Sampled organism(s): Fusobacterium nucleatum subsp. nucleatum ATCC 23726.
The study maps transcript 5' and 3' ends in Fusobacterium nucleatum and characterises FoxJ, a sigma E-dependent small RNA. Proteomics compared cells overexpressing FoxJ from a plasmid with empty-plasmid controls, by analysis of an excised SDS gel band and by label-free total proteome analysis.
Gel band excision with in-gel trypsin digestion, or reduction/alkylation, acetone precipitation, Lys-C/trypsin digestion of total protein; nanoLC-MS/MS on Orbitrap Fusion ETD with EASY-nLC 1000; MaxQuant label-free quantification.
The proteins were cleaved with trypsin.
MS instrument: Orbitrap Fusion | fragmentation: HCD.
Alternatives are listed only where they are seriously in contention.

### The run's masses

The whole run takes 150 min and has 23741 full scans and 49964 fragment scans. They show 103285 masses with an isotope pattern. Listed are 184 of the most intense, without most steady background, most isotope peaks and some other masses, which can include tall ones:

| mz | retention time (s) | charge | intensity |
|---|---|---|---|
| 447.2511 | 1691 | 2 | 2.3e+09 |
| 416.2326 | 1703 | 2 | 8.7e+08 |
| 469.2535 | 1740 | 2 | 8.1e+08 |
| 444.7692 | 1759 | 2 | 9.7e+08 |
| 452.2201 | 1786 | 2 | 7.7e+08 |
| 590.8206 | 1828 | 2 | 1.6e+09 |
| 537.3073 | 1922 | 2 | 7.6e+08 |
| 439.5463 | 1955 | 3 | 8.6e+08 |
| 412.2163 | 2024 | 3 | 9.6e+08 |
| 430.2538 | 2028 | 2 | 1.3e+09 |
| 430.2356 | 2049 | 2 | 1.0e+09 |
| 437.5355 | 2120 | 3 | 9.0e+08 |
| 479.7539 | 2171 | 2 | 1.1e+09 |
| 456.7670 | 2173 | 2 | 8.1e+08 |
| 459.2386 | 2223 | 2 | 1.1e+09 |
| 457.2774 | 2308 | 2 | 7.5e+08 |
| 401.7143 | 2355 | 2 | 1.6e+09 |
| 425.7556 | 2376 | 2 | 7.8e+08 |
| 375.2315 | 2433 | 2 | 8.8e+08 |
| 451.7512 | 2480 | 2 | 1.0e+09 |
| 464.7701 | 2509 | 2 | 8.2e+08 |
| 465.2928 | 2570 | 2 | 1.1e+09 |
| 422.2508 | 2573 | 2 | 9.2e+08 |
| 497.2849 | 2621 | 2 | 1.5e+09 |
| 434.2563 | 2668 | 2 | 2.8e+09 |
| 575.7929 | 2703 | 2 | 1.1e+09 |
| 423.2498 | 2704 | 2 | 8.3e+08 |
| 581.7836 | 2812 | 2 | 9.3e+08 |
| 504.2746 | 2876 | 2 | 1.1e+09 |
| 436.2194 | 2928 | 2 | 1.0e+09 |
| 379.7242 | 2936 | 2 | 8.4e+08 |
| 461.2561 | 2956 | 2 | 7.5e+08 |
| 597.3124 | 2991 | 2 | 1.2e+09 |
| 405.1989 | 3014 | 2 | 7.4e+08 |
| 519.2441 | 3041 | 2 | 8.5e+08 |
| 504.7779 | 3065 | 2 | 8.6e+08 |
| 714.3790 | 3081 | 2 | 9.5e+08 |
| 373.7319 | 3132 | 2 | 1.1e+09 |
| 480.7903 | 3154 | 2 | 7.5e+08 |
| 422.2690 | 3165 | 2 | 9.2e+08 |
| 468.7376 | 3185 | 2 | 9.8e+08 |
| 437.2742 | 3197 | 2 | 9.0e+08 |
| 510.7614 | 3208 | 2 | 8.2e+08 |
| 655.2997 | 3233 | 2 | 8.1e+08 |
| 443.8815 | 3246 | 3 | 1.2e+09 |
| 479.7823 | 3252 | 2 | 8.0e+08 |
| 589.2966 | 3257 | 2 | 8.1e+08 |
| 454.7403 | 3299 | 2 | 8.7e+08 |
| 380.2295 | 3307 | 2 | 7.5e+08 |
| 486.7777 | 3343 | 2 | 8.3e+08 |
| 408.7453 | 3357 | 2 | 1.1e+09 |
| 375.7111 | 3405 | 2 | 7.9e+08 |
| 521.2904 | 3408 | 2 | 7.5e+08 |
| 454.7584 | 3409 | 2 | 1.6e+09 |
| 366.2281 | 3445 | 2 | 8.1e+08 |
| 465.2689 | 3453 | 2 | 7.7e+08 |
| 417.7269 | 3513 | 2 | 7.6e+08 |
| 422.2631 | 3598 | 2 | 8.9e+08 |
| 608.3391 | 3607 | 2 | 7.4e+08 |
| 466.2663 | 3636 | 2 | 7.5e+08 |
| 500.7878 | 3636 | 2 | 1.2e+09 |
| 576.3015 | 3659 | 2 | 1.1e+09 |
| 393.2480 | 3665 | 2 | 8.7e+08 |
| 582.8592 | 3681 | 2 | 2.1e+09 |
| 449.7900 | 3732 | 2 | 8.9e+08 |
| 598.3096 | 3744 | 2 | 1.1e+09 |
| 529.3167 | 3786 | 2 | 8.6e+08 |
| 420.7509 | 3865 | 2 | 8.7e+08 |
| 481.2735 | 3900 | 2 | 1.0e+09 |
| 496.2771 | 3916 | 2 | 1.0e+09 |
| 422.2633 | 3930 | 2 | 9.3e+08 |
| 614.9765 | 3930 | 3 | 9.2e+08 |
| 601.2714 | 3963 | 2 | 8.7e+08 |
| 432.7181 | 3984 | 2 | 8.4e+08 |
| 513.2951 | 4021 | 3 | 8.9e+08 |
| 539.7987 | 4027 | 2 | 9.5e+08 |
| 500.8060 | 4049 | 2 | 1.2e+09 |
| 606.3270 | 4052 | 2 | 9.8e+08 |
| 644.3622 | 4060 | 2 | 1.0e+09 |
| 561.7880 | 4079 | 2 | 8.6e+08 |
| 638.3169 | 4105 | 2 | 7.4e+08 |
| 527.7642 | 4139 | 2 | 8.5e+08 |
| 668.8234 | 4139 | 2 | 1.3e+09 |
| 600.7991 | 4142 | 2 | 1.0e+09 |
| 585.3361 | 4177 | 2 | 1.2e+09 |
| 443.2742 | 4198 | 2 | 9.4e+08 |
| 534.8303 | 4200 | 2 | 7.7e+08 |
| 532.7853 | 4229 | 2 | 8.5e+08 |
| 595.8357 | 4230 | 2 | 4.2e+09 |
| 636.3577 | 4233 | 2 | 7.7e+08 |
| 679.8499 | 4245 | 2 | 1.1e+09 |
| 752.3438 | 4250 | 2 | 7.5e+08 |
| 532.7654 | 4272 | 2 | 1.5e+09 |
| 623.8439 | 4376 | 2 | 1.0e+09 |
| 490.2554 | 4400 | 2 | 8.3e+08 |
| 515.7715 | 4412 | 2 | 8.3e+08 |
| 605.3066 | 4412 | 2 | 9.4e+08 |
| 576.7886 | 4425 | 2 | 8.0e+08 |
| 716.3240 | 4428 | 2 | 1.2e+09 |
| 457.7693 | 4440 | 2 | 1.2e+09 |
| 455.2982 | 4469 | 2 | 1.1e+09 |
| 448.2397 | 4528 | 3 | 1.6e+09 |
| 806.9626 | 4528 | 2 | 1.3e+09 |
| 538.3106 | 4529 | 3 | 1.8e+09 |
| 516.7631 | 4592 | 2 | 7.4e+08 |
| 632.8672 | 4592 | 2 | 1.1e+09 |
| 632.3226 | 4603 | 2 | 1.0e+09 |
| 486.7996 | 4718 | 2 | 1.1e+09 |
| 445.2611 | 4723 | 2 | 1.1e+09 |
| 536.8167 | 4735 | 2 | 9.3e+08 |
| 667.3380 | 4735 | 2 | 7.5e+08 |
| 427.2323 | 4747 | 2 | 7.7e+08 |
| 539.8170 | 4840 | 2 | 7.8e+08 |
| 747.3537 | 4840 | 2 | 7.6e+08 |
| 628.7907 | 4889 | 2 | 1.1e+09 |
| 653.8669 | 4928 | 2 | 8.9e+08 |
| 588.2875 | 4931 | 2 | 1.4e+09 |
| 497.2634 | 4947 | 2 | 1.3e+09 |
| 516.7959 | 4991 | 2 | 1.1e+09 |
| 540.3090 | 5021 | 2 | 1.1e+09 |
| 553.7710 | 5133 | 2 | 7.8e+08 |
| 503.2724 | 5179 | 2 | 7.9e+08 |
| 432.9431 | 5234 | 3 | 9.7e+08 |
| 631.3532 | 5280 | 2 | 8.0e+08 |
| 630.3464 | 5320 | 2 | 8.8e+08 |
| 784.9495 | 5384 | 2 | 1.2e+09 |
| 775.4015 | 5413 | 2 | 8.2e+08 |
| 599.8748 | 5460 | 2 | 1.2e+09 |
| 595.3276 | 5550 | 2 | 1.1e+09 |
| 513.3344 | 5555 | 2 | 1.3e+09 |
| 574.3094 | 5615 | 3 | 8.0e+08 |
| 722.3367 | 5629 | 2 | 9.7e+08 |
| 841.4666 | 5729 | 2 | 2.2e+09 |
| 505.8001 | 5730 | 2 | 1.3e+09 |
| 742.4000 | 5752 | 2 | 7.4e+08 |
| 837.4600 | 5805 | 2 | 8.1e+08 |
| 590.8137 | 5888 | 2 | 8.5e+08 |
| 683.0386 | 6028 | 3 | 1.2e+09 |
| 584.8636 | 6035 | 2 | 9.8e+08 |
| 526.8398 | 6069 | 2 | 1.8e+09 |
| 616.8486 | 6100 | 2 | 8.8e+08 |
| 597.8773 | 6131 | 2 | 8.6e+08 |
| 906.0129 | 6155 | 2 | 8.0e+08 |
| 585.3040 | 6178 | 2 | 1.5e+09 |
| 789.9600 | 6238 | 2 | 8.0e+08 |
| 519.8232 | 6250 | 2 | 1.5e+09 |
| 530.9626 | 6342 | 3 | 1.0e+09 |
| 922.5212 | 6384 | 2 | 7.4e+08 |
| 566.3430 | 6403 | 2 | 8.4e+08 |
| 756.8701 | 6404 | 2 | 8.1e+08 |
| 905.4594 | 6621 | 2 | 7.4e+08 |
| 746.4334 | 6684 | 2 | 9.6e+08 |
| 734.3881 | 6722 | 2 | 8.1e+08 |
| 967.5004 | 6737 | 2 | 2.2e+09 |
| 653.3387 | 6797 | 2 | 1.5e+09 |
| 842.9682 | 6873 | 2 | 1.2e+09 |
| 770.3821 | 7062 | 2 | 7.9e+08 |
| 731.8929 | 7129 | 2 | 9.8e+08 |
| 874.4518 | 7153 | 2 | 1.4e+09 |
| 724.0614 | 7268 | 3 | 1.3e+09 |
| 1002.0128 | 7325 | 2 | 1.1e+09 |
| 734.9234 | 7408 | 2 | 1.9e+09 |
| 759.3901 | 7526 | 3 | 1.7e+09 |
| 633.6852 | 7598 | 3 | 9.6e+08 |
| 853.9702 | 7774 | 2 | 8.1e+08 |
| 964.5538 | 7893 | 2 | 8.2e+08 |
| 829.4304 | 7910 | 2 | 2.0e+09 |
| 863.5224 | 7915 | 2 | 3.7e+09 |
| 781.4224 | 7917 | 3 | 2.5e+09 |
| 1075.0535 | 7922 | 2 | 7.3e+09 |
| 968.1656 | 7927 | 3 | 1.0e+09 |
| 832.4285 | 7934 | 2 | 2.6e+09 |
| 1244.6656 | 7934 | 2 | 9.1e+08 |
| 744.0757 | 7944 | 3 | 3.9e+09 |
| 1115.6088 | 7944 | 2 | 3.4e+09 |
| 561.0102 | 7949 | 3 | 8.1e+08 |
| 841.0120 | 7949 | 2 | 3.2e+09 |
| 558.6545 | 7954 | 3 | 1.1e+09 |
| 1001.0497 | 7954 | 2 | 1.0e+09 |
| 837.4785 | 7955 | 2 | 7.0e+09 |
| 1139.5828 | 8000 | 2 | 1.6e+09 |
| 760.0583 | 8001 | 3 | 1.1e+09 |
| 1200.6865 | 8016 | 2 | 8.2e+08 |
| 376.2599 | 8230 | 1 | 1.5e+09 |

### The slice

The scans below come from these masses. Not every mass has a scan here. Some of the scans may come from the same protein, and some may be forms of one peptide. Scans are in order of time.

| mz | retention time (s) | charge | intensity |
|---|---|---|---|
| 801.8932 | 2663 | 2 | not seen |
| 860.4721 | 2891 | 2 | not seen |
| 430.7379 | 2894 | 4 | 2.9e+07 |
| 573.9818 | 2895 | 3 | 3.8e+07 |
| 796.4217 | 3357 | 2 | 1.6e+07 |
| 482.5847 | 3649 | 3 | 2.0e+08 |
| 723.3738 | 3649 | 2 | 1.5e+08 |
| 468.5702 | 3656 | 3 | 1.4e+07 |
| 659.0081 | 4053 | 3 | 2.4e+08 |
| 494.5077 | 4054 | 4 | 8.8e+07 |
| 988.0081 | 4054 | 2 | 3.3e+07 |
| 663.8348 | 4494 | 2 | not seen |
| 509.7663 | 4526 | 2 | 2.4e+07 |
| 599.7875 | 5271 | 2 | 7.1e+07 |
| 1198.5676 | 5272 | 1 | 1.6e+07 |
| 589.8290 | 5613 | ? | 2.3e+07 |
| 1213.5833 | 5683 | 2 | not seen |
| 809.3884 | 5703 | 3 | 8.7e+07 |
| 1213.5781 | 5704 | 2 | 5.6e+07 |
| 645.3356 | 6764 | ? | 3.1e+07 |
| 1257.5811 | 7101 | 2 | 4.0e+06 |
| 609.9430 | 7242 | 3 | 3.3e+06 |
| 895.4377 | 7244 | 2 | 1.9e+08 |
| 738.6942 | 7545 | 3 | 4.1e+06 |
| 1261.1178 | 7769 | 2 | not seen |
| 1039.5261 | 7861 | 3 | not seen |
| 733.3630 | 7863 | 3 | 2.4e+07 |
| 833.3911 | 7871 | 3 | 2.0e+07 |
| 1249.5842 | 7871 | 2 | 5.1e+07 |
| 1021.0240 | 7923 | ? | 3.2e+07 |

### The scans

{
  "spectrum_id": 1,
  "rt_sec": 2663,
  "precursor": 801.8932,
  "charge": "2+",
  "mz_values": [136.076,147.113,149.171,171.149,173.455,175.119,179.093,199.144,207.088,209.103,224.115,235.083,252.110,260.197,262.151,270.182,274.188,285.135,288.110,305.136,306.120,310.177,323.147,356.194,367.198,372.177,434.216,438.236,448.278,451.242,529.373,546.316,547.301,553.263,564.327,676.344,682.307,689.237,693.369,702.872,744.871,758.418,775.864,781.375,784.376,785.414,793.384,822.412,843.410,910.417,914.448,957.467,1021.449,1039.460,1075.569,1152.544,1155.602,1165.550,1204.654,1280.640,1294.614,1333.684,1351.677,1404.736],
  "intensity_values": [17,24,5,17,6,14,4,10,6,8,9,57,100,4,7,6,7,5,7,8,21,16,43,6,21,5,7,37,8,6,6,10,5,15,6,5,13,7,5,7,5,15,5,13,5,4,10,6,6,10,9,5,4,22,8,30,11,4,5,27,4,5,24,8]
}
Likeliest peptide: NHAKLEEVEDAGYK (very high, 99%)
Assigned peaks:
- 136.076: imm Y
- 147.113: y1
- 209.103: internal HA
- 224.115: a2
- 235.083: b2-17
- 252.110: b2
- 305.136: b3-18
- 306.120: b3-17
- 310.177: y2
- 323.147: b3
- 367.198: y3
- 372.177: internal LEE
- 434.216: b4-17
- 438.236: y4
- 451.242: b4
- 546.316: b5-18
- 547.301: b5-17
- 553.263: y5
- 564.327: b5
- 676.344: y12^2
- 682.307: y6
- 693.369: b6
- 744.871: y13^2
- 781.375: y7
- 793.384: precursor-17^2
- 822.412: b7
- 910.417: y8
- 1021.449: y9-18
- 1039.460: y9
- 1152.544: y10
- 1165.550: b10
- 1280.640: y11
- 1351.677: y12

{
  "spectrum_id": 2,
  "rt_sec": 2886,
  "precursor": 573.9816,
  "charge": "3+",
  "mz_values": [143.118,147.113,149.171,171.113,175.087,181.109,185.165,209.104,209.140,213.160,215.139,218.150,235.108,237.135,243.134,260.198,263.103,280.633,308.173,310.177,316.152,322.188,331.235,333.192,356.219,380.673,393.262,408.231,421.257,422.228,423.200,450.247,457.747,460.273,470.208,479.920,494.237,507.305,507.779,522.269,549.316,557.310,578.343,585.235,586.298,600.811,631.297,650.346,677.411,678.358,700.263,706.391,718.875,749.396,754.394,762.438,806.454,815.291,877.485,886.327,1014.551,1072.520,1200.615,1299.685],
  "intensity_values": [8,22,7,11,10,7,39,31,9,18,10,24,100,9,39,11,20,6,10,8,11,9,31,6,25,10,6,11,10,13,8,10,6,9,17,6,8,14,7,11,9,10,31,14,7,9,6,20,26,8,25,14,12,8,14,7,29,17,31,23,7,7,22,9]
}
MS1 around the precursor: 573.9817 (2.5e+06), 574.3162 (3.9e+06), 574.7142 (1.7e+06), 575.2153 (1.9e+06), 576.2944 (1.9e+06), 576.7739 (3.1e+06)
Likeliest peptide: VLAHVGEHAEVAGFRK (very high, 99%)
Assigned peaks:
- 147.113: y1
- 185.165: a2
- 213.160: b2
- 308.173: internal AHV
- 322.188: internal LAH
- 393.262: a4
- 421.257: b4
- 422.228: b8^2
- 423.200: internal HVGE
- 457.747: b9^2
- 507.305: y4
- 507.779: y9^2
- 522.269: b10^2
- 578.343: y5
- 600.811: y11^2
- 650.346: y12^2
- 677.411: y6
- 706.391: b7
- 718.875: y13^2
- 754.394: y14^2
- 806.454: y7
- 877.485: y8
- 1014.551: y9
- 1200.615: y11
- 1299.685: y12

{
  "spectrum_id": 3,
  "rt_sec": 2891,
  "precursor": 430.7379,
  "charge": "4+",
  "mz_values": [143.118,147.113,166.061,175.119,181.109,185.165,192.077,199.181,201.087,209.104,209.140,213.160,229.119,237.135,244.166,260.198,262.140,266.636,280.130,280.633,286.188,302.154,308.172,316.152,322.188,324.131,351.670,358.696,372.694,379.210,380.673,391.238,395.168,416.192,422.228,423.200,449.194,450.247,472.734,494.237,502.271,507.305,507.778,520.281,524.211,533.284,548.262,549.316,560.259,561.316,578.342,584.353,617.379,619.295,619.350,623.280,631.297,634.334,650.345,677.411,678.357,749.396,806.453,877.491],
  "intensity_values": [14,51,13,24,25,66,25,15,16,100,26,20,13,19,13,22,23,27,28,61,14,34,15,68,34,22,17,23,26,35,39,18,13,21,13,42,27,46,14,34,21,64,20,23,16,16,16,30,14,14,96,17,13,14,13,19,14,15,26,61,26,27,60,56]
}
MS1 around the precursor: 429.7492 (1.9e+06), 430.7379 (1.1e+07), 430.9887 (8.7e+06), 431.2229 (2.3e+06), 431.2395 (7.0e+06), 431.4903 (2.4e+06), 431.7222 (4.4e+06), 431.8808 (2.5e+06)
The same neutral mass as scan 2, at another charge and at about the same time. Recurring here: scan 2's y1, y4, y5, y6, y7, y8, y9^2 and y12^2.
Likeliest peptide: VLAHVGEHAEVAGFRK (very high, 99%)
Assigned peaks:
- 147.113: y1
- 185.165: a2
- 213.160: b2
- 286.188: y2-17
- 308.172: internal AHV
- 322.188: internal LAH
- 324.131: internal GEH
- 395.168: internal GEHA
- 422.228: b8^2
- 423.200: internal HVGE
- 507.305: y4
- 507.778: y9^2
- 561.316: y5-17
- 578.342: y5
- 650.345: y12^2
- 677.411: y6
- 806.453: y7
- 877.491: y8

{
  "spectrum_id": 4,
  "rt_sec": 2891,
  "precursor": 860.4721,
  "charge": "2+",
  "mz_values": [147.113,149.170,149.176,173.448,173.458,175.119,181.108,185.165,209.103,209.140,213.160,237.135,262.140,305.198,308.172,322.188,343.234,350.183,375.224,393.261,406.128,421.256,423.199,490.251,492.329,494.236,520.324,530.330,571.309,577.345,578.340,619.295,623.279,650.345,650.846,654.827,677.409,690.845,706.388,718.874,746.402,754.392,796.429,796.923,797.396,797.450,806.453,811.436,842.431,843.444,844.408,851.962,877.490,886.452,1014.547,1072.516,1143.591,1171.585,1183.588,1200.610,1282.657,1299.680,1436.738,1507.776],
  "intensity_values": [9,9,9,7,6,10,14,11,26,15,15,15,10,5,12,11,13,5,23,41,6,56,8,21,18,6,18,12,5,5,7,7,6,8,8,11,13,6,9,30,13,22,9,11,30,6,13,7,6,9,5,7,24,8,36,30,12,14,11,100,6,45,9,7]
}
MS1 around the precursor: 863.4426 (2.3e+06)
Same neutral mass as scan 2, at another charge and at about the same time. Shared peaks include scan 2's y7, y8, y9, y11, y12, y12^2, y13^2 and y14^2.
Likeliest peptide: VLAHVGEHAEVAGFRK (very high, 99%)
Assigned peaks:
- 147.113: y1
- 181.108: internal AH-28
- 185.165: a2
- 209.103: internal AH
- 209.140: internal HV-28
- 213.160: b2
- 237.135: internal HV
- 308.172: internal AHV
- 322.188: internal LAH
- 393.261: a4
- 421.256: b4
- 423.199: internal HVGE
- 492.329: a5
- 520.324: b5
- 577.345: b6
- 578.340: y5
- 650.345: y12^2
- 650.846: y12^2 iso1
- 677.409: y6
- 706.388: b7
- 718.874: y13^2
- 754.392: y14^2
- 806.453: y7
- 843.444: b8
- 851.962: precursor-17^2
- 877.490: y8
- 1014.547: y9
- 1143.591: y10
- 1183.588: y11-17
- 1200.610: y11
- 1282.657: y12-17
- 1299.680: y12
- 1436.738: y13
- 1507.776: y14

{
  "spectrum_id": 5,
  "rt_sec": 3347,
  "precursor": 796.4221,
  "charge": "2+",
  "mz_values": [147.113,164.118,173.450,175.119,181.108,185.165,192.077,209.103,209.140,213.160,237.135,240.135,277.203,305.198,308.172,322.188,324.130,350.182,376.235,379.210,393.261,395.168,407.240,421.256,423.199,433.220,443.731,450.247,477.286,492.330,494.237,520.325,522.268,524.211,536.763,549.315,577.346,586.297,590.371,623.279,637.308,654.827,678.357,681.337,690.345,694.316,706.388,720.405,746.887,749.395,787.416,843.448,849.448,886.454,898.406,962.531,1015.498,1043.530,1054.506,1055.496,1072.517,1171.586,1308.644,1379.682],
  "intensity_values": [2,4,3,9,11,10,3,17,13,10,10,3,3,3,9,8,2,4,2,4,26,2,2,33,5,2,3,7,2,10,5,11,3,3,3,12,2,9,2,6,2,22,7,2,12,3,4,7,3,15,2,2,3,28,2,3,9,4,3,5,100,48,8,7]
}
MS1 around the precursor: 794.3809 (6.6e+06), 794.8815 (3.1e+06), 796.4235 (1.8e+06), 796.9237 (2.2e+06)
Relative to scan 3, the neutral mass is about 128.09 Da lighter. Recurring here: that scan's b2. Moved by the same mass: scan 3's y4 to 379.210 (y3 here), y5 to 450.247 (y4 here), y6 to 549.315 (y5 here), y7 to 678.357 (y6 here), y8 to 749.395 (y7 here).
Likeliest peptide: VLAHVGEHAEVAGFR (very high, 99%)
Assigned peaks:
- 175.119: y1
- 181.108: internal AH-28
- 185.165: a2
- 209.103: internal AH
- 209.140: internal HV-28
- 213.160: b2
- 237.135: internal HV
- 308.172: internal AHV
- 322.188: y2
- 324.130: internal GEH
- 379.210: y3
- 393.261: a4
- 395.168: internal GEHA
- 421.256: b4
- 423.199: internal HVGE
- 433.220: y4-17
- 443.731: y8^2
- 450.247: y4
- 492.330: a5
- 520.325: b5
- 522.268: b10^2
- 536.763: y10^2
- 549.315: y5
- 577.346: b6
- 586.297: y11^2
- 654.827: y12^2
- 678.357: y6
- 681.337: y13-18^2
- 690.345: y13^2
- 706.388: b7
- 746.887: y14^2
- 749.395: y7
- 787.416: precursor-18^2
- 843.448: b8
- 886.454: y8
- 1015.498: y9
- 1043.530: b10
- 1054.506: y10-18
- 1055.496: y10-17
- 1072.517: y10
- 1171.586: y11
- 1308.644: y12
- 1379.682: y13

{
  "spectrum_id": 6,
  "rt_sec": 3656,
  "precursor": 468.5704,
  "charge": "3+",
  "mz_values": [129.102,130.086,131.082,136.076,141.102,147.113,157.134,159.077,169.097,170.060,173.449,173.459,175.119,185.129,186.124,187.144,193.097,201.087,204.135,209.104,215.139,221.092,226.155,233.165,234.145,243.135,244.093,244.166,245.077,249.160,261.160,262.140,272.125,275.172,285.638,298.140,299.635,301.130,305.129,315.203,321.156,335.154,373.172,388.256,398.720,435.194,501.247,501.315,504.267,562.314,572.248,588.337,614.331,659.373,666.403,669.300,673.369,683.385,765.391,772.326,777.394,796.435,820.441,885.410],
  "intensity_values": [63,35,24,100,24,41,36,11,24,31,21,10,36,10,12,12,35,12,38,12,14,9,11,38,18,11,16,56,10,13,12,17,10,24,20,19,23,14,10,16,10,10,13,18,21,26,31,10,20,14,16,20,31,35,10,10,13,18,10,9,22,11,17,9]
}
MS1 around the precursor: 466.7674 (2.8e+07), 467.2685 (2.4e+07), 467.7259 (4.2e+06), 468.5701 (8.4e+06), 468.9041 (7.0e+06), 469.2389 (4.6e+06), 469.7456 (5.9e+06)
Likeliest peptide: FPAEYHAAELAGK (very high, 99%)
Assigned peaks:
- 129.102: y1-18
- 130.086: y1-17
- 136.076: imm Y
- 147.113: y1
- 186.124: y2-18
- 204.135: y2
- 272.125: internal AAE
- 275.172: y3
- 298.140: internal PAE
- 373.172: b6^2
- 388.256: y4
- 398.720: y8^2
- 588.337: y6
- 659.373: y7
- 669.300: internal PAEYHA
- 796.435: y8

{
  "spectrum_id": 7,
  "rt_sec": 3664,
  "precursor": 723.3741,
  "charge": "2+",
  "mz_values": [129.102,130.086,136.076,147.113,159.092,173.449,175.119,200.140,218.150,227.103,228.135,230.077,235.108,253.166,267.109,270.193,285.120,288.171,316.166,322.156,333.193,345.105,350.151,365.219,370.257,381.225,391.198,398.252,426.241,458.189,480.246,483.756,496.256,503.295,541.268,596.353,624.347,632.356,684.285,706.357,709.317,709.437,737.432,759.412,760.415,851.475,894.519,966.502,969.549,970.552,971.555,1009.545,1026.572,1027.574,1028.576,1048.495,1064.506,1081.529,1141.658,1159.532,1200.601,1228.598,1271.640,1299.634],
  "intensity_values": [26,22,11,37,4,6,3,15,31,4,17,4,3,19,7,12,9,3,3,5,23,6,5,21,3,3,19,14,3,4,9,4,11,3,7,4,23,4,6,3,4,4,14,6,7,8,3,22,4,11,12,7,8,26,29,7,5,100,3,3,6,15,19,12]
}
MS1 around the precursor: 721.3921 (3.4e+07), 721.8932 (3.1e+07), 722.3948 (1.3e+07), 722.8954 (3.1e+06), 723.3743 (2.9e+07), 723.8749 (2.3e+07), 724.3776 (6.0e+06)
Likeliest peptide: LRQPELNDDFAK (very high, 99%)
Assigned peaks:
- 129.102: y1-18
- 130.086: y1-17
- 147.113: y1
- 200.140: y2-18
- 218.150: y2
- 227.103: internal PE
- 228.135: internal LN
- 230.077: internal ND
- 253.166: b2-17
- 270.193: b2
- 345.105: internal NDD
- 365.219: y3
- 370.257: a3
- 381.225: b3-17
- 398.252: b3
- 426.241: b7^2
- 458.189: internal LNDD
- 480.246: y4
- 483.756: b8^2
- 541.268: b9^2
- 596.353: a5
- 624.347: b5
- 684.285: internal PELNDD
- 709.317: y6
- 709.437: a6
- 737.432: b6
- 851.475: b7
- 966.502: b8
- 1048.495: y9
- 1064.506: b9-17
- 1081.529: b9
- 1159.532: y10-17
- 1200.601: a10
- 1228.598: b10
- 1271.640: a11
- 1299.634: b11

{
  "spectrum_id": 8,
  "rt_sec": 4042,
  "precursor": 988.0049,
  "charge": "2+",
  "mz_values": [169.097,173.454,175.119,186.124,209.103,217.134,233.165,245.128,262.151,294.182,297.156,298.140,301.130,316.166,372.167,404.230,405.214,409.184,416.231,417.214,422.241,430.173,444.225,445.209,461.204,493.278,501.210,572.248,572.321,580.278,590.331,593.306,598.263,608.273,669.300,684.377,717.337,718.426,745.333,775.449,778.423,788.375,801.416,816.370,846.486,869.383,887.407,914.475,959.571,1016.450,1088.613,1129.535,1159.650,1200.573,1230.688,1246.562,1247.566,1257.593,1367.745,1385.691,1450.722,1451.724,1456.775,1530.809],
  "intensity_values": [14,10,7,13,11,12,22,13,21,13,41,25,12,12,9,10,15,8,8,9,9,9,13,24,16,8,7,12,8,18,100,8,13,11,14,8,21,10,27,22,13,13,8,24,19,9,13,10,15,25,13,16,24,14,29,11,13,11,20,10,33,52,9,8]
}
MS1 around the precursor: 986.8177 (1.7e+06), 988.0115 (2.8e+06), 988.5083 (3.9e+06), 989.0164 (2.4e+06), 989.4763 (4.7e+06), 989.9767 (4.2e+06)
Relative to scan 6, the neutral mass is about 571.31 Da heavier. Shifted by that mass: that scan's y1 to 718.426 (y6 here), y2 to 775.449 (y7 here), y3 to 846.486 (y8 here), y4 to 959.571 (y9 here), y6 to 1159.650 (y11 here).
Likeliest peptide: FPAEYHAAELAGKPAQFK (very high, 99%)
Assigned peaks:
- 169.097: internal PA
- 186.124: internal GK
- 209.103: internal HA
- 217.134: a2
- 245.128: b2
- 294.182: y2
- 297.156: internal PAQ
- 298.140: internal PAE
- 301.130: internal YH
- 316.166: b3
- 372.167: internal YHA
- 404.230: y3-18
- 405.214: y3-17
- 409.184: internal HAAE
- 417.214: a4
- 422.241: y3
- 430.173: internal EYH
- 444.225: internal PAQF
- 445.209: b4
- 461.204: internal PAEY
- 493.278: y4
- 501.210: internal AEYH
- 580.278: a5
- 590.331: y5
- 598.263: internal PAEYH
- 608.273: b5
- 669.300: internal PAEYHA
- 684.377: y13^2
- 717.337: a6
- 718.426: y6
- 745.333: b6
- 775.449: y7
- 788.375: a7
- 816.370: b7
- 846.486: y8
- 887.407: b8
- 914.475: y17^2
- 959.571: y9
- 1016.450: b9
- 1088.613: y10
- 1129.535: b10
- 1159.650: y11
- 1200.573: b11
- 1230.688: y12
- 1257.593: b12
- 1367.745: y13
- 1385.691: b13
- 1530.809: y14

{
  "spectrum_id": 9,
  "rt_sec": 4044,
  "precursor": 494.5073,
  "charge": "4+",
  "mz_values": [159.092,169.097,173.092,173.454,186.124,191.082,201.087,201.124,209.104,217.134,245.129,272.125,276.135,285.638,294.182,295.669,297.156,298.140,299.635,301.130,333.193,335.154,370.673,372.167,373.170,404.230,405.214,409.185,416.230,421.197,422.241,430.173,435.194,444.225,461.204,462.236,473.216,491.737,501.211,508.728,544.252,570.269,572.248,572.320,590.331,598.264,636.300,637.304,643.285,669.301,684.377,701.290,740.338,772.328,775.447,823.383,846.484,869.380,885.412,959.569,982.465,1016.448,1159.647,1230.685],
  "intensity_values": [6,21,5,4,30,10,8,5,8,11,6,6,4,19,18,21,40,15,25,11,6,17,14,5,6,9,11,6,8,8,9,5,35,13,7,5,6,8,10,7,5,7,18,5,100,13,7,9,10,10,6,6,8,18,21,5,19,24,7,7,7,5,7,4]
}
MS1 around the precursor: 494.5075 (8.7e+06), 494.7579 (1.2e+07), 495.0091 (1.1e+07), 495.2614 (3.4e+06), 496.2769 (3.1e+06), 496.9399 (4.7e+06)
The same neutral mass as scan 8, at another charge and at about the same time. The peaks in common include scan 8's y3, y5, y7, y8, y9, y11, y12 and y13^2.
Likeliest peptide: FPAEYHAAELAGKPAQFK (very high, 99%)
Assigned peaks:
- 217.134: a2
- 245.129: b2
- 272.125: internal AAE
- 294.182: y2
- 295.669: y5^2
- 297.156: internal PAQ
- 298.140: internal PAE
- 372.167: internal YHA
- 373.170: b6^2
- 404.230: y3-18
- 405.214: y3-17
- 409.185: internal HAAE
- 422.241: y3
- 430.173: internal EYH
- 444.225: internal PAQF
- 461.204: internal PAEY
- 501.211: internal AEYH
- 508.728: b9^2
- 590.331: y5
- 598.264: internal PAEYH
- 669.301: internal PAEYHA
- 684.377: y13^2
- 775.447: y7
- 846.484: y8
- 959.569: y9
- 1016.448: b9
- 1159.647: y11
- 1230.685: y12

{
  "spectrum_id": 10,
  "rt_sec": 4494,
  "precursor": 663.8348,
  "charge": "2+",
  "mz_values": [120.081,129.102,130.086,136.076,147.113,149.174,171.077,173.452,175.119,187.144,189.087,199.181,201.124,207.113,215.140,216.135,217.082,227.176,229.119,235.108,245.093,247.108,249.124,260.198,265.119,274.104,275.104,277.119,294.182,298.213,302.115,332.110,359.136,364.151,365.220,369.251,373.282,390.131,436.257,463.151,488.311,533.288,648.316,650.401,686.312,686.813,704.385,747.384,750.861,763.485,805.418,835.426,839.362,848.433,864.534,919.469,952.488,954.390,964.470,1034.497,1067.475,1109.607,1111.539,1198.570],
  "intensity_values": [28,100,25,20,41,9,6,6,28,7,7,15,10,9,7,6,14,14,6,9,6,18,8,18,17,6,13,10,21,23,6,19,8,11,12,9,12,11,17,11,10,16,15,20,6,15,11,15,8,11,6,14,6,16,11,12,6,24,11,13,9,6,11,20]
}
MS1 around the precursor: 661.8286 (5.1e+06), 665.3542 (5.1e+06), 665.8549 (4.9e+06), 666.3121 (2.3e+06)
Likeliest peptide: KSFEMTDDLLK (very high, 99%)
Assigned peaks:
- 120.081: imm F
- 129.102: y1-18
- 130.086: y1-17
- 147.113: y1
- 216.135: b2
- 260.198: y2
- 332.110: internal TDD
- 364.151: internal SFE
- 373.282: y3
- 463.151: internal MTDD
- 488.311: y4
- 704.385: y6
- 835.426: y7
- 839.362: b7
- 954.390: b8
- 964.470: y8
- 1067.475: b9
- 1111.539: y9
- 1198.570: y10

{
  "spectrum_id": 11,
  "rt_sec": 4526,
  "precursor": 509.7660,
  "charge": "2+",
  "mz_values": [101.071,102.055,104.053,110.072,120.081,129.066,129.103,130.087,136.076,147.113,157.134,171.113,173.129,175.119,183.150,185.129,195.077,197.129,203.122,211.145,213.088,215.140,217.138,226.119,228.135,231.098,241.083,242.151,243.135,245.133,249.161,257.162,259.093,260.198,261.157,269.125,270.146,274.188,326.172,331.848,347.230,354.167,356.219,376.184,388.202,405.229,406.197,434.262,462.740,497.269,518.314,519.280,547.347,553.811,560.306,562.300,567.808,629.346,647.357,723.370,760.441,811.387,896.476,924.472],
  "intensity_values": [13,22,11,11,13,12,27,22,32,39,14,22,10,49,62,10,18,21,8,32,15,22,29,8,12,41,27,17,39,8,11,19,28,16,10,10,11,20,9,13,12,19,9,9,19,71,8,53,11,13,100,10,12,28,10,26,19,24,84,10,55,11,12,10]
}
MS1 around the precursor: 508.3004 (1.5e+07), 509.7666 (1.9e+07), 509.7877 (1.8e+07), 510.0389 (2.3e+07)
Likeliest peptide: EELEIMVR (very high, 99%)
Assigned peaks:
- 102.055: a1
- 104.053: imm M
- 175.119: y1
- 215.140: internal EL-28
- 217.138: internal IM-28
- 231.098: a2
- 241.083: b2-18
- 243.135: internal EL
- 245.133: internal IM
- 257.162: y2-17
- 259.093: b2
- 274.188: y2
- 354.167: b3-18
- 356.219: internal LEI
- 388.202: y3-17
- 405.229: y3
- 518.314: y4
- 629.346: y5-18
- 647.357: y5
- 760.441: y6

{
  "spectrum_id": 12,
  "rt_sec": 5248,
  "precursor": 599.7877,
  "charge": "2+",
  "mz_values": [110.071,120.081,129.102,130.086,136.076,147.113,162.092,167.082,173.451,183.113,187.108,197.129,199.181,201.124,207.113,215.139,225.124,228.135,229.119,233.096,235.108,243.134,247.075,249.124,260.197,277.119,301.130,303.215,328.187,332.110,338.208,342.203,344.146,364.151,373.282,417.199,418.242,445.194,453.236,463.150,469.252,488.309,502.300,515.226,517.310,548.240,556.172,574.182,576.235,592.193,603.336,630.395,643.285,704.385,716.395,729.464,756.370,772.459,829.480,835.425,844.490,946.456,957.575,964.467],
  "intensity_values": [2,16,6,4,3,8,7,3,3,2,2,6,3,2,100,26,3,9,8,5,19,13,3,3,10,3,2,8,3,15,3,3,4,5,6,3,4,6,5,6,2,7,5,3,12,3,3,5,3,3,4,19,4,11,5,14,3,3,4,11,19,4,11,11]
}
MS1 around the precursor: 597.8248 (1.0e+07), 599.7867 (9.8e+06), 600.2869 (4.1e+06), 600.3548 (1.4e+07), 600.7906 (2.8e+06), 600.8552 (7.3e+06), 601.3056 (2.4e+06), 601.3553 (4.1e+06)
Against scan 10, this peptide measures about 128.09 Da lighter. Shared peaks include scan 10's y1, y2, y3, y4, y6, y7 and y8.
Likeliest peptide: SFEMTDDLLK (very high, 99%)
Assigned peaks:
- 120.081: imm F
- 129.102: y1-18
- 130.086: y1-17
- 147.113: y1
- 201.124: internal DL-28
- 207.113: a2
- 229.119: internal DL
- 233.096: internal MT
- 235.108: b2
- 249.124: internal FE-28
- 260.197: y2
- 277.119: internal FE
- 332.110: internal TDD
- 342.203: internal DLL
- 344.146: internal DDL
- 364.151: b3
- 373.282: y3
- 445.194: internal TDDL
- 463.150: internal MTDD
- 488.309: y4
- 603.336: y5
- 704.385: y6
- 835.425: y7
- 946.456: y8-18
- 964.467: y8
Likely interfering peptide: ELLDVLVDRK (2+), giving b2 243.134, y2 303.215, y3 418.242, y4 517.310, y5 630.395, y6 729.464, y7 844.490, y8 957.575

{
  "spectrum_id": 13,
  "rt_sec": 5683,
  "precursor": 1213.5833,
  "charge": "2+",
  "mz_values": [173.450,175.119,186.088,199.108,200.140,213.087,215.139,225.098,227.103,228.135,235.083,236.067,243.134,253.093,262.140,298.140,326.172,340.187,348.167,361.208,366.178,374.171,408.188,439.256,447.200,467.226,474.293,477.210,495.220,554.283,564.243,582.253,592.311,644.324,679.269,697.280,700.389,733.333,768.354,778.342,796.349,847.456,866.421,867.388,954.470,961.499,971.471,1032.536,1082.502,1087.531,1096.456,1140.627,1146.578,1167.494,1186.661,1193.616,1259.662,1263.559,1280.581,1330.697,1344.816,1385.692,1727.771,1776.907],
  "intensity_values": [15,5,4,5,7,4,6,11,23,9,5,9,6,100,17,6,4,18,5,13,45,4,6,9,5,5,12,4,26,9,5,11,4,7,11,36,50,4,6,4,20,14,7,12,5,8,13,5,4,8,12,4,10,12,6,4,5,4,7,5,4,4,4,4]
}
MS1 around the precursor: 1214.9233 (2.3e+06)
Likeliest peptide: DHIESDVANDAINANFPEIVDK (very high, 99%)
Assigned peaks:
- 186.088: internal AN
- 199.108: internal PE-28
- 200.140: internal IN-28
- 215.139: internal IE-28
- 225.098: a2
- 227.103: internal PE
- 228.135: internal IN
- 235.083: b2-18
- 243.134: internal IE
- 253.093: b2
- 262.140: y2
- 340.187: internal PEI
- 348.167: b3-18
- 361.208: y3
- 366.178: b3
- 374.171: internal FPE
- 439.256: internal PEIV
- 447.200: internal NANF
- 467.226: a4
- 474.293: y4
- 477.210: b4-18
- 495.220: b4
- 554.283: internal PEIVD
- 564.243: b5-18
- 582.253: b5
- 679.269: b6-18
- 697.280: b6
- 700.389: y6
- 733.333: b14^2
- 768.354: a7
- 778.342: b7-18
- 796.349: b7
- 847.456: y7
- 867.388: b8
- 961.499: y8
- 1032.536: y9
- 1087.531: y20^2
- 1096.456: b10
- 1146.578: y10
- 1167.494: b11
- 1259.662: y11
- 1263.559: b12-17
- 1280.581: b12
- 1330.697: y12

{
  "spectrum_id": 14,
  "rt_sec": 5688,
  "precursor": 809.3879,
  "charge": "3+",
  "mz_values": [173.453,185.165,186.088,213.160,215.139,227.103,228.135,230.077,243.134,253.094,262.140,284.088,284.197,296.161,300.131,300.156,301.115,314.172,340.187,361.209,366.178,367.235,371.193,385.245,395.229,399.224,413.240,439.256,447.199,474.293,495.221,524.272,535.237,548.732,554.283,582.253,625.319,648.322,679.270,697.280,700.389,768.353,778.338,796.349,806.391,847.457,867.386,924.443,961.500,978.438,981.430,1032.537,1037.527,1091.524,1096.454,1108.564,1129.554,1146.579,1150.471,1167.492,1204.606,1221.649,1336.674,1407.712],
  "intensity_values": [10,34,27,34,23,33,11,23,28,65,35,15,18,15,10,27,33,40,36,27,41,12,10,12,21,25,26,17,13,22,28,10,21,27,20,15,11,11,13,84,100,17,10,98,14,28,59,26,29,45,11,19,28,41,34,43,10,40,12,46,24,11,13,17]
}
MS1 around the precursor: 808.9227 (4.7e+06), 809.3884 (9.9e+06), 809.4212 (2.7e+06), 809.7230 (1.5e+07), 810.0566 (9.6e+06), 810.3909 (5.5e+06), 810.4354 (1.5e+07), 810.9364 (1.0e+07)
The same neutral mass as scan 13, at another charge and at about the same time. The peaks in common include scan 13's y2, y3, y4, y6, y7, y8, y9 and y10.
Likeliest peptide: DHIESDVANDAINANFPEIVDK (very high, 99%)
Assigned peaks:
- 185.165: internal IV-28
- 186.088: internal AN
- 213.160: internal IV
- 215.139: internal IE-28
- 227.103: internal PE
- 228.135: internal IN
- 230.077: internal ND
- 243.134: internal IE
- 253.094: b2
- 262.140: y2
- 300.131: internal NAN
- 300.156: internal DAI
- 301.115: internal AND
- 340.187: internal PEI
- 361.209: y3
- 366.178: b3
- 439.256: internal PEIV
- 447.199: internal NANF
- 474.293: y4
- 495.221: b4
- 548.732: b10^2
- 554.283: internal PEIVD
- 582.253: b5
- 679.270: b6-18
- 697.280: b6
- 700.389: y6
- 768.353: a7
- 778.338: b7-18
- 796.349: b7
- 847.457: y7
- 867.386: b8
- 961.500: y8
- 981.430: b9
- 1032.537: y9
- 1096.454: b10
- 1129.554: y10-17
- 1146.579: y10
- 1150.471: b11-17
- 1167.492: b11

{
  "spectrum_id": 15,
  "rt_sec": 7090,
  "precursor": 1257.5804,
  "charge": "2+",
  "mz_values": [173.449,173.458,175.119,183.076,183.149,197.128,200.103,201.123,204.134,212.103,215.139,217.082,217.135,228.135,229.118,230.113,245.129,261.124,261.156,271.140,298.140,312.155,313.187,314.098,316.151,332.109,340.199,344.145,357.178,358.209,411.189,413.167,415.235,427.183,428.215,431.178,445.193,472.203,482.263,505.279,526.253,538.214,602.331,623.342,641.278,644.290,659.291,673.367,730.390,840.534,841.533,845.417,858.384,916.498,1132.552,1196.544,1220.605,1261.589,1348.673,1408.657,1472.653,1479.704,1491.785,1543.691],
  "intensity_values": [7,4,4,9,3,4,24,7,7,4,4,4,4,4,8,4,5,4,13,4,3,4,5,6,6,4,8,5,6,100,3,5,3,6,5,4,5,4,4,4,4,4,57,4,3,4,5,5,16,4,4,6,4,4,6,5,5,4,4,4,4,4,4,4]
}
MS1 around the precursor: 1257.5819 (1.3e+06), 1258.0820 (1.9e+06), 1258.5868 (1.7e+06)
Likeliest peptide: AQLDDTVDLAFEGFM(+15.99)DGAPFPGGK (very high, 99%)
Assigned peaks:
- 183.076: b2-17
- 200.103: b2
- 201.123: internal TV
- 204.134: y2
- 212.103: internal PGG
- 217.082: internal DT
- 217.135: internal PF-28
- 229.118: internal LD
- 245.129: internal PF
- 261.156: y3
- 298.140: internal DTV-18
- 313.187: b3
- 314.098: internal DDT-18
- 316.151: internal DTV
- 332.109: internal DDT
- 340.199: y4-18
- 344.145: internal LDD
- 357.178: internal QLD
- 358.209: y4
- 411.189: b4-17
- 428.215: b4
- 431.178: internal DDTV
- 445.193: internal LDDT
- 472.203: internal QLDD
- 505.279: y5
- 602.331: y6
- 644.290: b6
- 673.367: y7
- 730.390: y8
- 845.417: y9
- 858.384: b8
- 1132.552: y12-64
- 1196.544: y12
- 1261.589: y13-64
- 1408.657: y14-64
- 1472.653: y14
- 1543.691: y15

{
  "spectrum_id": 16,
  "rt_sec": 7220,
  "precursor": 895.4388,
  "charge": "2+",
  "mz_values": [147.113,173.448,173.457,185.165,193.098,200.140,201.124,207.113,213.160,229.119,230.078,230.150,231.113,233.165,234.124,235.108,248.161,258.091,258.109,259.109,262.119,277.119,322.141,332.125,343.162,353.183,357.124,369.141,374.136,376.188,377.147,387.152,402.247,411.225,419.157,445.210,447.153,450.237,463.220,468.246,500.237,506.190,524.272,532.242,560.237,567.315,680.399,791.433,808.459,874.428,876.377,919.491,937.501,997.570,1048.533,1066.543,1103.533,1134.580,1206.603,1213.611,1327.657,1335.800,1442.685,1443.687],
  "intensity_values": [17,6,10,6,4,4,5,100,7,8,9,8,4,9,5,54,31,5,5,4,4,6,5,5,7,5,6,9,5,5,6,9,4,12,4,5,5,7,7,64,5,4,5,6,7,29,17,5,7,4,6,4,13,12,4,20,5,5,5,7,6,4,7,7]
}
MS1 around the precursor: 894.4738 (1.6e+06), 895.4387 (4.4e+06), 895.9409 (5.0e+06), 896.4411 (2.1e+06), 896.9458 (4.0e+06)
Likeliest peptide: SFIDNFEEQLVGYTK (very high, 99%)
Assigned peaks:
- 147.113: y1
- 185.165: internal LV-28
- 201.124: internal ID-28
- 207.113: a2
- 213.160: internal LV
- 229.119: internal ID
- 230.078: internal DN
- 230.150: y2-18
- 234.124: internal NF-28
- 235.108: b2
- 248.161: y2
- 258.109: internal EQ
- 259.109: internal FE-18
- 262.119: internal NF
- 277.119: internal FE
- 322.141: internal GYT
- 343.162: internal IDN
- 369.141: internal EEQ-18
- 376.188: internal FID
- 377.147: internal DNF
- 387.152: internal EEQ
- 411.225: y3
- 445.210: b4-18
- 450.237: y4-18
- 463.220: b4
- 468.246: y4
- 500.237: internal EEQL
- 506.190: internal DNFE
- 560.237: b5-17
- 567.315: y5
- 680.399: y6
- 791.433: y7-17
- 808.459: y7
- 919.491: y8-18
- 937.501: y8
- 1048.533: y9-18
- 1066.543: y9
- 1213.611: y10
- 1327.657: y11
- 1442.685: y12
- 1443.687: y12 iso1

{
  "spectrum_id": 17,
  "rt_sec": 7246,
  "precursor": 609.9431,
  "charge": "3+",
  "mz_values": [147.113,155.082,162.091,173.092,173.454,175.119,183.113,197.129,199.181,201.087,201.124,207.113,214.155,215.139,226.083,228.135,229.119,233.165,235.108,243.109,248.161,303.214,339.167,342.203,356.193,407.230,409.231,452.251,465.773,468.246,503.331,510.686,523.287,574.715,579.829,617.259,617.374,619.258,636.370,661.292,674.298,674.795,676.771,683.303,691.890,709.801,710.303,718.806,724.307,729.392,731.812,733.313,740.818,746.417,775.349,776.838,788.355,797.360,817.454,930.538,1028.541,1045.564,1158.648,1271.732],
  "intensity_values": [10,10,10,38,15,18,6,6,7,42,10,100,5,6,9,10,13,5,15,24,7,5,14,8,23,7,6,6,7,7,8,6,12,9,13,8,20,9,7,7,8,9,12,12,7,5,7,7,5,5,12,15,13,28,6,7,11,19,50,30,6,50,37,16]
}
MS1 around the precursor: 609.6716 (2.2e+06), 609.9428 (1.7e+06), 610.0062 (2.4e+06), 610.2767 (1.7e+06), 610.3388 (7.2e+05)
Likeliest peptide: SFIDNFEEQLVGYTK plus a calcium ion in place of two protons (+37.947 Da), site not determined (low, 40%); alternatively another sequence or form (low, 60%)
Assigned peaks:
- 147.113: y1
- 207.113: a2
- 235.108: b2
- 248.161: y2
- 468.246: y4
- 674.298: y11-18^2
- 674.795: y11-17^2
- 683.303: y11^2
- 731.812: y12-18^2
- 740.818: y12^2
- 788.355: y13-18^2
- 797.360: y13^2

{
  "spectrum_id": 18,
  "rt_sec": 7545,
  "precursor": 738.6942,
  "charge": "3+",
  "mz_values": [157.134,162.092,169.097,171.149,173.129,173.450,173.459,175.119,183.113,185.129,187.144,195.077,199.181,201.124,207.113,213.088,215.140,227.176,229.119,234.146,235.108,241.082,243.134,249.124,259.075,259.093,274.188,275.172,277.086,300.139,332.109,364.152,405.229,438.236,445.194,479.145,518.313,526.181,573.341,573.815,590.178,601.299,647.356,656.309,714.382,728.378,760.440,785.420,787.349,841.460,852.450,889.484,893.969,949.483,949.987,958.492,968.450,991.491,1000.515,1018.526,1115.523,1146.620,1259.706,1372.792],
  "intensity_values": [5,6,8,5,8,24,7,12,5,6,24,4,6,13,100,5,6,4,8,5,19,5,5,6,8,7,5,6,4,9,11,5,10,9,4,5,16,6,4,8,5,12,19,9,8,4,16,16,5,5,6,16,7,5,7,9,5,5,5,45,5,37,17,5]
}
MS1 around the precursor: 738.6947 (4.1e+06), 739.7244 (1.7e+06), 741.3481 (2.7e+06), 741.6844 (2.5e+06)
Relative to scan 11, the neutral mass is about 1195.54 Da heavier. Shared peaks include scan 11's y1, y2, y3, y4, y5 and y6.
Likeliest peptide: SFEM(+15.99)TDDLLKEELEIMVR (very high, 99%)
Assigned peaks:
- 175.119: y1
- 199.181: internal LL-28
- 201.124: internal DL-28
- 207.113: a2
- 215.140: internal EL-28
- 227.176: internal LL
- 229.119: internal DL
- 235.108: b2
- 241.082: internal EE-18
- 243.134: internal EL
- 259.075: internal EM(+15.99)-18
- 259.093: internal EE
- 274.188: y2
- 277.086: internal EM(+15.99)
- 332.109: internal TDD
- 364.152: b3
- 405.229: y3
- 445.194: internal TDDL
- 479.145: internal M(+15.99)TDD
- 518.313: y4
- 573.815: y9^2
- 647.356: y5
- 760.440: y6
- 852.450: y14^2
- 889.484: y7
- 1000.515: y8-18
- 1018.526: y8
- 1146.620: y9
- 1259.706: y10
- 1372.792: y11

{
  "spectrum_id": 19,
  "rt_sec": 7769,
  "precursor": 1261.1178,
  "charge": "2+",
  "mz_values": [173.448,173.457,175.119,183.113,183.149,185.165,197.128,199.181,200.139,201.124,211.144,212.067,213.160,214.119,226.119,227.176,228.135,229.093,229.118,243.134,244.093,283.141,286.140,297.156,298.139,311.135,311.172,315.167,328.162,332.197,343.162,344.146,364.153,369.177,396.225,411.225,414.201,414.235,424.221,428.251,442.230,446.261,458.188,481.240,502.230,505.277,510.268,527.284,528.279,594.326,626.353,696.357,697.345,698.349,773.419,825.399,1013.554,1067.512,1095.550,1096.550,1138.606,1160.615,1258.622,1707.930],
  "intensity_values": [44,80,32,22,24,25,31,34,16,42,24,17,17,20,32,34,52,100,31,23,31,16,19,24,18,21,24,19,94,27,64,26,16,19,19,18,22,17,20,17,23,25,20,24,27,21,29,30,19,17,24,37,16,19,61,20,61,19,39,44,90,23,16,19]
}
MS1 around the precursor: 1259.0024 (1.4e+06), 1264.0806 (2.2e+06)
Likeliest peptide: DDLNLTFDIDVYPQFELGNYK isolated at M+2 (high, 85%); alternatively another sequence or form (very low, 15%)
Assigned peaks:
- 344.146: b3
- 424.221: y3
- 458.188: b4
- 481.240: y4
- 594.326: y5
- 1095.550: y9
- 1096.550: y9 iso1
- 1258.622: y10

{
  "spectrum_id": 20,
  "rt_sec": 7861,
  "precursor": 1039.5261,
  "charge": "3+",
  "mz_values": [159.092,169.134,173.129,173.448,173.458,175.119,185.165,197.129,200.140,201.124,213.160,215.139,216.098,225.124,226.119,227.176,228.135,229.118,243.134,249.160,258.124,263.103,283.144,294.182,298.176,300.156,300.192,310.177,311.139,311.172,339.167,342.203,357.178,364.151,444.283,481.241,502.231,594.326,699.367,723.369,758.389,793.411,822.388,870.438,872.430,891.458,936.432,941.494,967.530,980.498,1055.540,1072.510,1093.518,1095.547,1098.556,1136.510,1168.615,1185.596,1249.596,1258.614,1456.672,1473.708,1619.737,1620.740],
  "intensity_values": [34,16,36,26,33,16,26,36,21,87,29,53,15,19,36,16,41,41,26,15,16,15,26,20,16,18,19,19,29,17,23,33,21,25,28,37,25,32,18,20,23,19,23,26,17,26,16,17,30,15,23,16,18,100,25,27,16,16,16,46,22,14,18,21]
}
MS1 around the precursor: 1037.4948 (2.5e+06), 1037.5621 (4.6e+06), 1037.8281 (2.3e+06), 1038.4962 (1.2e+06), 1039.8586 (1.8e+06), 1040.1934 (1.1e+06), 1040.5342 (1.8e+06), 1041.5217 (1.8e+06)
Likeliest peptide: EINLKDDLNLTFDIDVYPQFELGNYK (very high, 99%)
Assigned peaks:
- 215.139: a2
- 225.124: b2-18
- 243.134: b2
- 300.156: internal ELG
- 310.177: y2
- 339.167: b3-18
- 357.178: b3
- 364.151: internal TFD
- 481.241: y4
- 502.231: internal PQFE
- 594.326: y5
- 723.369: y6
- 870.438: y7
- 941.494: b8
- 1055.540: b9
- 1095.547: y9
- 1168.615: b10
- 1258.614: y10

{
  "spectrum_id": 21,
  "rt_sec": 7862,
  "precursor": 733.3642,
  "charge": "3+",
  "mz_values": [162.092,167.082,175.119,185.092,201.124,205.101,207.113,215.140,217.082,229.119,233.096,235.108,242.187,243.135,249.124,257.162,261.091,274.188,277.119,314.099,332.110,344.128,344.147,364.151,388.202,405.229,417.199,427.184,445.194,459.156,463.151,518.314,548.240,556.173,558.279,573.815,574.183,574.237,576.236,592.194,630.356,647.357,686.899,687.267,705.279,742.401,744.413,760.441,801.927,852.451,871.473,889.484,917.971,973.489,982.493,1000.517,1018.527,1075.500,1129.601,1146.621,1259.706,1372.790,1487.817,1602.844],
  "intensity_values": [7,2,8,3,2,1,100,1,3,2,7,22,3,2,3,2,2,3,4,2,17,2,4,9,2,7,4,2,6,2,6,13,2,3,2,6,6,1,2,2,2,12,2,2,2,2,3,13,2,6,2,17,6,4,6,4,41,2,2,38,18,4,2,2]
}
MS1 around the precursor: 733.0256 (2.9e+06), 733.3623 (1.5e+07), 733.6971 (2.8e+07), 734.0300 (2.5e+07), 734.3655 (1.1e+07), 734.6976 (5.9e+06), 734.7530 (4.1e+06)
Relative to scan 18, the neutral mass is about 15.99 Da lighter. The peaks in common include that scan's y6, y7, y8, y9, y9^2, y10, y11 and y14^2.
Likeliest peptide: SFEMTDDLLKEELEIMVR (very high, 99%)
Assigned peaks:
- 175.119: y1
- 201.124: internal DL-28
- 205.101: internal MT-28
- 207.113: a2
- 215.140: internal EL-28
- 217.082: internal TD
- 229.119: internal DL
- 233.096: internal MT
- 235.108: b2
- 242.187: internal LK
- 243.135: internal EL
- 249.124: internal FE-28
- 257.162: y2-17
- 261.091: internal EM
- 274.188: y2
- 277.119: internal FE
- 314.099: internal TDD-18
- 332.110: internal TDD
- 344.147: internal DDL
- 364.151: b3
- 388.202: y3-17
- 405.229: y3
- 445.194: internal TDDL
- 463.151: internal MTDD
- 518.314: y4
- 573.815: y9^2
- 630.356: y10^2
- 647.357: y5
- 686.899: y11^2
- 744.413: y12^2
- 760.441: y6
- 801.927: y13^2
- 852.451: y14^2
- 871.473: y7-18
- 889.484: y7
- 917.971: y15^2
- 973.489: y16-18^2
- 982.493: y16^2
- 1000.517: y8-18
- 1018.527: y8
- 1129.601: y9-17
- 1146.621: y9
- 1259.706: y10
- 1372.790: y11
- 1487.817: y12
- 1602.844: y13

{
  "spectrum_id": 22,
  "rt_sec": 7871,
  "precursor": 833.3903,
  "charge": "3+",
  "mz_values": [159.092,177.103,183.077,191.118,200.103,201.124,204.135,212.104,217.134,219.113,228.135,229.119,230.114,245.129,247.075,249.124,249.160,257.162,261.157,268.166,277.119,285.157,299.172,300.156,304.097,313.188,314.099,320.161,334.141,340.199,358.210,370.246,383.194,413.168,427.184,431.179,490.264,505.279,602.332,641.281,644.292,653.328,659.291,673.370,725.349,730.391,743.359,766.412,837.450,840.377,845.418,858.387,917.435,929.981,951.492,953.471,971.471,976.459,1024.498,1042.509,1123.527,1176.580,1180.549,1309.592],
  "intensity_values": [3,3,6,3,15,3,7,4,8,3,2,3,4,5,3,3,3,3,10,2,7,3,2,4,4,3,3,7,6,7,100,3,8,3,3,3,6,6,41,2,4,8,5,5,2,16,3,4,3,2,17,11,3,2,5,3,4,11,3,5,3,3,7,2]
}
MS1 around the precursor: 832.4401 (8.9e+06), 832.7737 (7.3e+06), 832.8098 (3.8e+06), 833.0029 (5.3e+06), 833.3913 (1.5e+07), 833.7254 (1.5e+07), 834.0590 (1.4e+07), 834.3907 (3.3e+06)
Compared with scan 15, the neutral mass is about 16.00 Da lighter. The peaks in common include that scan's y2, y3, y4, y5, y6, y7, y8 and y9. Moved by the same mass: scan 15's y12 to 1180.549.
Likeliest peptide: AQLDDTVDLAFEGFMDGAPFPGGK (very high, 99%)
Assigned peaks:
- 183.077: b2-17
- 191.118: internal AF-28
- 200.103: b2
- 201.124: internal TV
- 204.135: y2
- 212.104: internal PGG
- 217.134: internal PF-28
- 219.113: internal AF
- 229.119: internal LD
- 245.129: internal PF
- 247.075: internal MD
- 249.124: internal FE-28
- 261.157: y3
- 277.119: internal FE
- 300.156: internal DLA
- 304.097: internal MDG
- 313.188: b3
- 334.141: internal FEG
- 340.199: y4-18
- 358.210: y4
- 431.179: internal DDTV
- 505.279: y5
- 602.332: y6
- 644.292: b6
- 673.370: y7
- 725.349: b7-18
- 730.391: y8
- 743.359: b7
- 840.377: b8-18
- 845.418: y9
- 858.387: b8
- 971.471: b9
- 976.459: y10
- 1024.498: b10-18
- 1042.509: b10
- 1123.527: y11
- 1180.549: y12
- 1309.592: y13

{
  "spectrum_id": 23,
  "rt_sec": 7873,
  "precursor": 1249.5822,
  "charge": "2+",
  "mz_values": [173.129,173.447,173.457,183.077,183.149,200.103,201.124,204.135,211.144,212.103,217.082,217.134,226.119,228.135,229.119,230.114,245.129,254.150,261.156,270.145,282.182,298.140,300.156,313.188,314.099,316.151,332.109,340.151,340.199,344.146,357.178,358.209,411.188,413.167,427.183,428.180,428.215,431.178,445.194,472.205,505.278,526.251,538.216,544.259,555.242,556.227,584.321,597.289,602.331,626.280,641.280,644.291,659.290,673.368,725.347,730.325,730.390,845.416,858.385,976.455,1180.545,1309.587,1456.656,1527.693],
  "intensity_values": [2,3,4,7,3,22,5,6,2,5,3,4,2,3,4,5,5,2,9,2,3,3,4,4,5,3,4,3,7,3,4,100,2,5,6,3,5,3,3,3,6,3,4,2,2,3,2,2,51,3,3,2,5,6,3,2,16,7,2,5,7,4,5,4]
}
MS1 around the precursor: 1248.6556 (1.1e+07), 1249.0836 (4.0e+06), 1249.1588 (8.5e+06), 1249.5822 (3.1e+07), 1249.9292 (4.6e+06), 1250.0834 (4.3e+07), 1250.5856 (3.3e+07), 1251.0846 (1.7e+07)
The same neutral mass as scan 22, at another charge and at about the same time. Shared peaks include that scan's y5, y6, y7, y8, y9, y10, y12 and y13.
Likeliest peptide: AQLDDTVDLAFEGFMDGAPFPGGK (very high, 99%)
Assigned peaks:
- 173.129: internal TV-28
- 183.077: b2-17
- 200.103: b2
- 201.124: internal TV
- 204.135: y2
- 212.103: internal PGG
- 217.082: internal DT
- 217.134: internal PF-28
- 226.119: internal GAP
- 229.119: internal LD
- 245.129: internal PF
- 261.156: y3
- 298.140: internal DTV-18
- 300.156: internal DLA
- 313.188: b3
- 314.099: internal DDT-18
- 316.151: internal DTV
- 332.109: internal DDT
- 340.199: y4-18
- 344.146: internal LDD
- 357.178: internal QLD
- 358.209: y4
- 411.188: b4-17
- 428.215: b4
- 431.178: internal DDTV
- 445.194: internal LDDT
- 472.205: internal QLDD
- 505.278: y5
- 602.331: y6
- 626.280: b6-18
- 644.291: b6
- 673.368: y7
- 725.347: b7-18
- 730.390: y8
- 845.416: y9
- 858.385: b8
- 976.455: y10
- 1180.545: y12
- 1309.587: y13
- 1456.656: y14
- 1527.693: y15

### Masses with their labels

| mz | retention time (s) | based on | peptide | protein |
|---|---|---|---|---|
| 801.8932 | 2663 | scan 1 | NHAKLEEVEDAGYK | tig |
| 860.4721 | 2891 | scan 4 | VLAHVGEHAEVAGFRK | tig |
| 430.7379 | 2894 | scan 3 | VLAHVGEHAEVAGFRK | tig |
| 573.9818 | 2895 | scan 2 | VLAHVGEHAEVAGFRK | tig |
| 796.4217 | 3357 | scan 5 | VLAHVGEHAEVAGFR | tig |
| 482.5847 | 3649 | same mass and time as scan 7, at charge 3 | LRQPELNDDFAK | tig |
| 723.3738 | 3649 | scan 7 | LRQPELNDDFAK | tig |
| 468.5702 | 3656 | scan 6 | FPAEYHAAELAGK | tig |
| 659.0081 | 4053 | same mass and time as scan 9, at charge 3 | FPAEYHAAELAGKPAQFK | tig |
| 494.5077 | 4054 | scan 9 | FPAEYHAAELAGKPAQFK | tig |
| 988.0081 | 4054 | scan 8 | FPAEYHAAELAGKPAQFK | tig |
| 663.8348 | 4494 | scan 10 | KSFEMTDDLLK | tig |
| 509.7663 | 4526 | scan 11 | EELEIMVR | tig |
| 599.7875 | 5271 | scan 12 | SFEMTDDLLK | tig |
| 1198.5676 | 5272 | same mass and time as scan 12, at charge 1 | SFEMTDDLLK | tig |
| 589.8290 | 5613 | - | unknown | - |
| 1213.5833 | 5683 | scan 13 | DHIESDVANDAINANFPEIVDK | tig |
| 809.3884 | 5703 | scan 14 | DHIESDVANDAINANFPEIVDK | tig |
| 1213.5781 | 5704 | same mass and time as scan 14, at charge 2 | DHIESDVANDAINANFPEIVDK | tig |
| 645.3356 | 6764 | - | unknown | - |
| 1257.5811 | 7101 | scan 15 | AQLDDTVDLAFEGFM(+15.99)DGAPFPGGK | tig |
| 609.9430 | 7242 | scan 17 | SFIDNFEEQLVGYTK with a calcium ion in place of two protons (+37.947 Da) (unlocalised) (only a guess) | tig, if the peptide is right |
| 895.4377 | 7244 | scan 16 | SFIDNFEEQLVGYTK | tig |
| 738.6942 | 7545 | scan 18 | SFEM(+15.99)TDDLLKEELEIMVR | tig |
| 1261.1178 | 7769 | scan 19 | DDLNLTFDIDVYPQFELGNYK isolated at M+2 | tig |
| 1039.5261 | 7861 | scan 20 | EINLKDDLNLTFDIDVYPQFELGNYK | tig |
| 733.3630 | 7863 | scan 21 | SFEMTDDLLKEELEIMVR | tig |
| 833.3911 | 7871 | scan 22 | AQLDDTVDLAFEGFMDGAPFPGGK | tig |
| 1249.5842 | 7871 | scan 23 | AQLDDTVDLAFEGFMDGAPFPGGK | tig |
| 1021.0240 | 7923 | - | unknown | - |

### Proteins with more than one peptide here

- Scans 1, 2, 3, 4, 5, 6, 7, 8, 9, 10, 11, 12, 13, 14, 15, 16, 18, 19, 20, 21, 22 and 23: 15 peptides of Trigger factor (tig, Q8R5Z2). These scans cover residues 31-46, 60-81, 94-119, 126-182, 194-208, 218-235 and 244-255 of its 429 residues. Scan 17 may belong here too.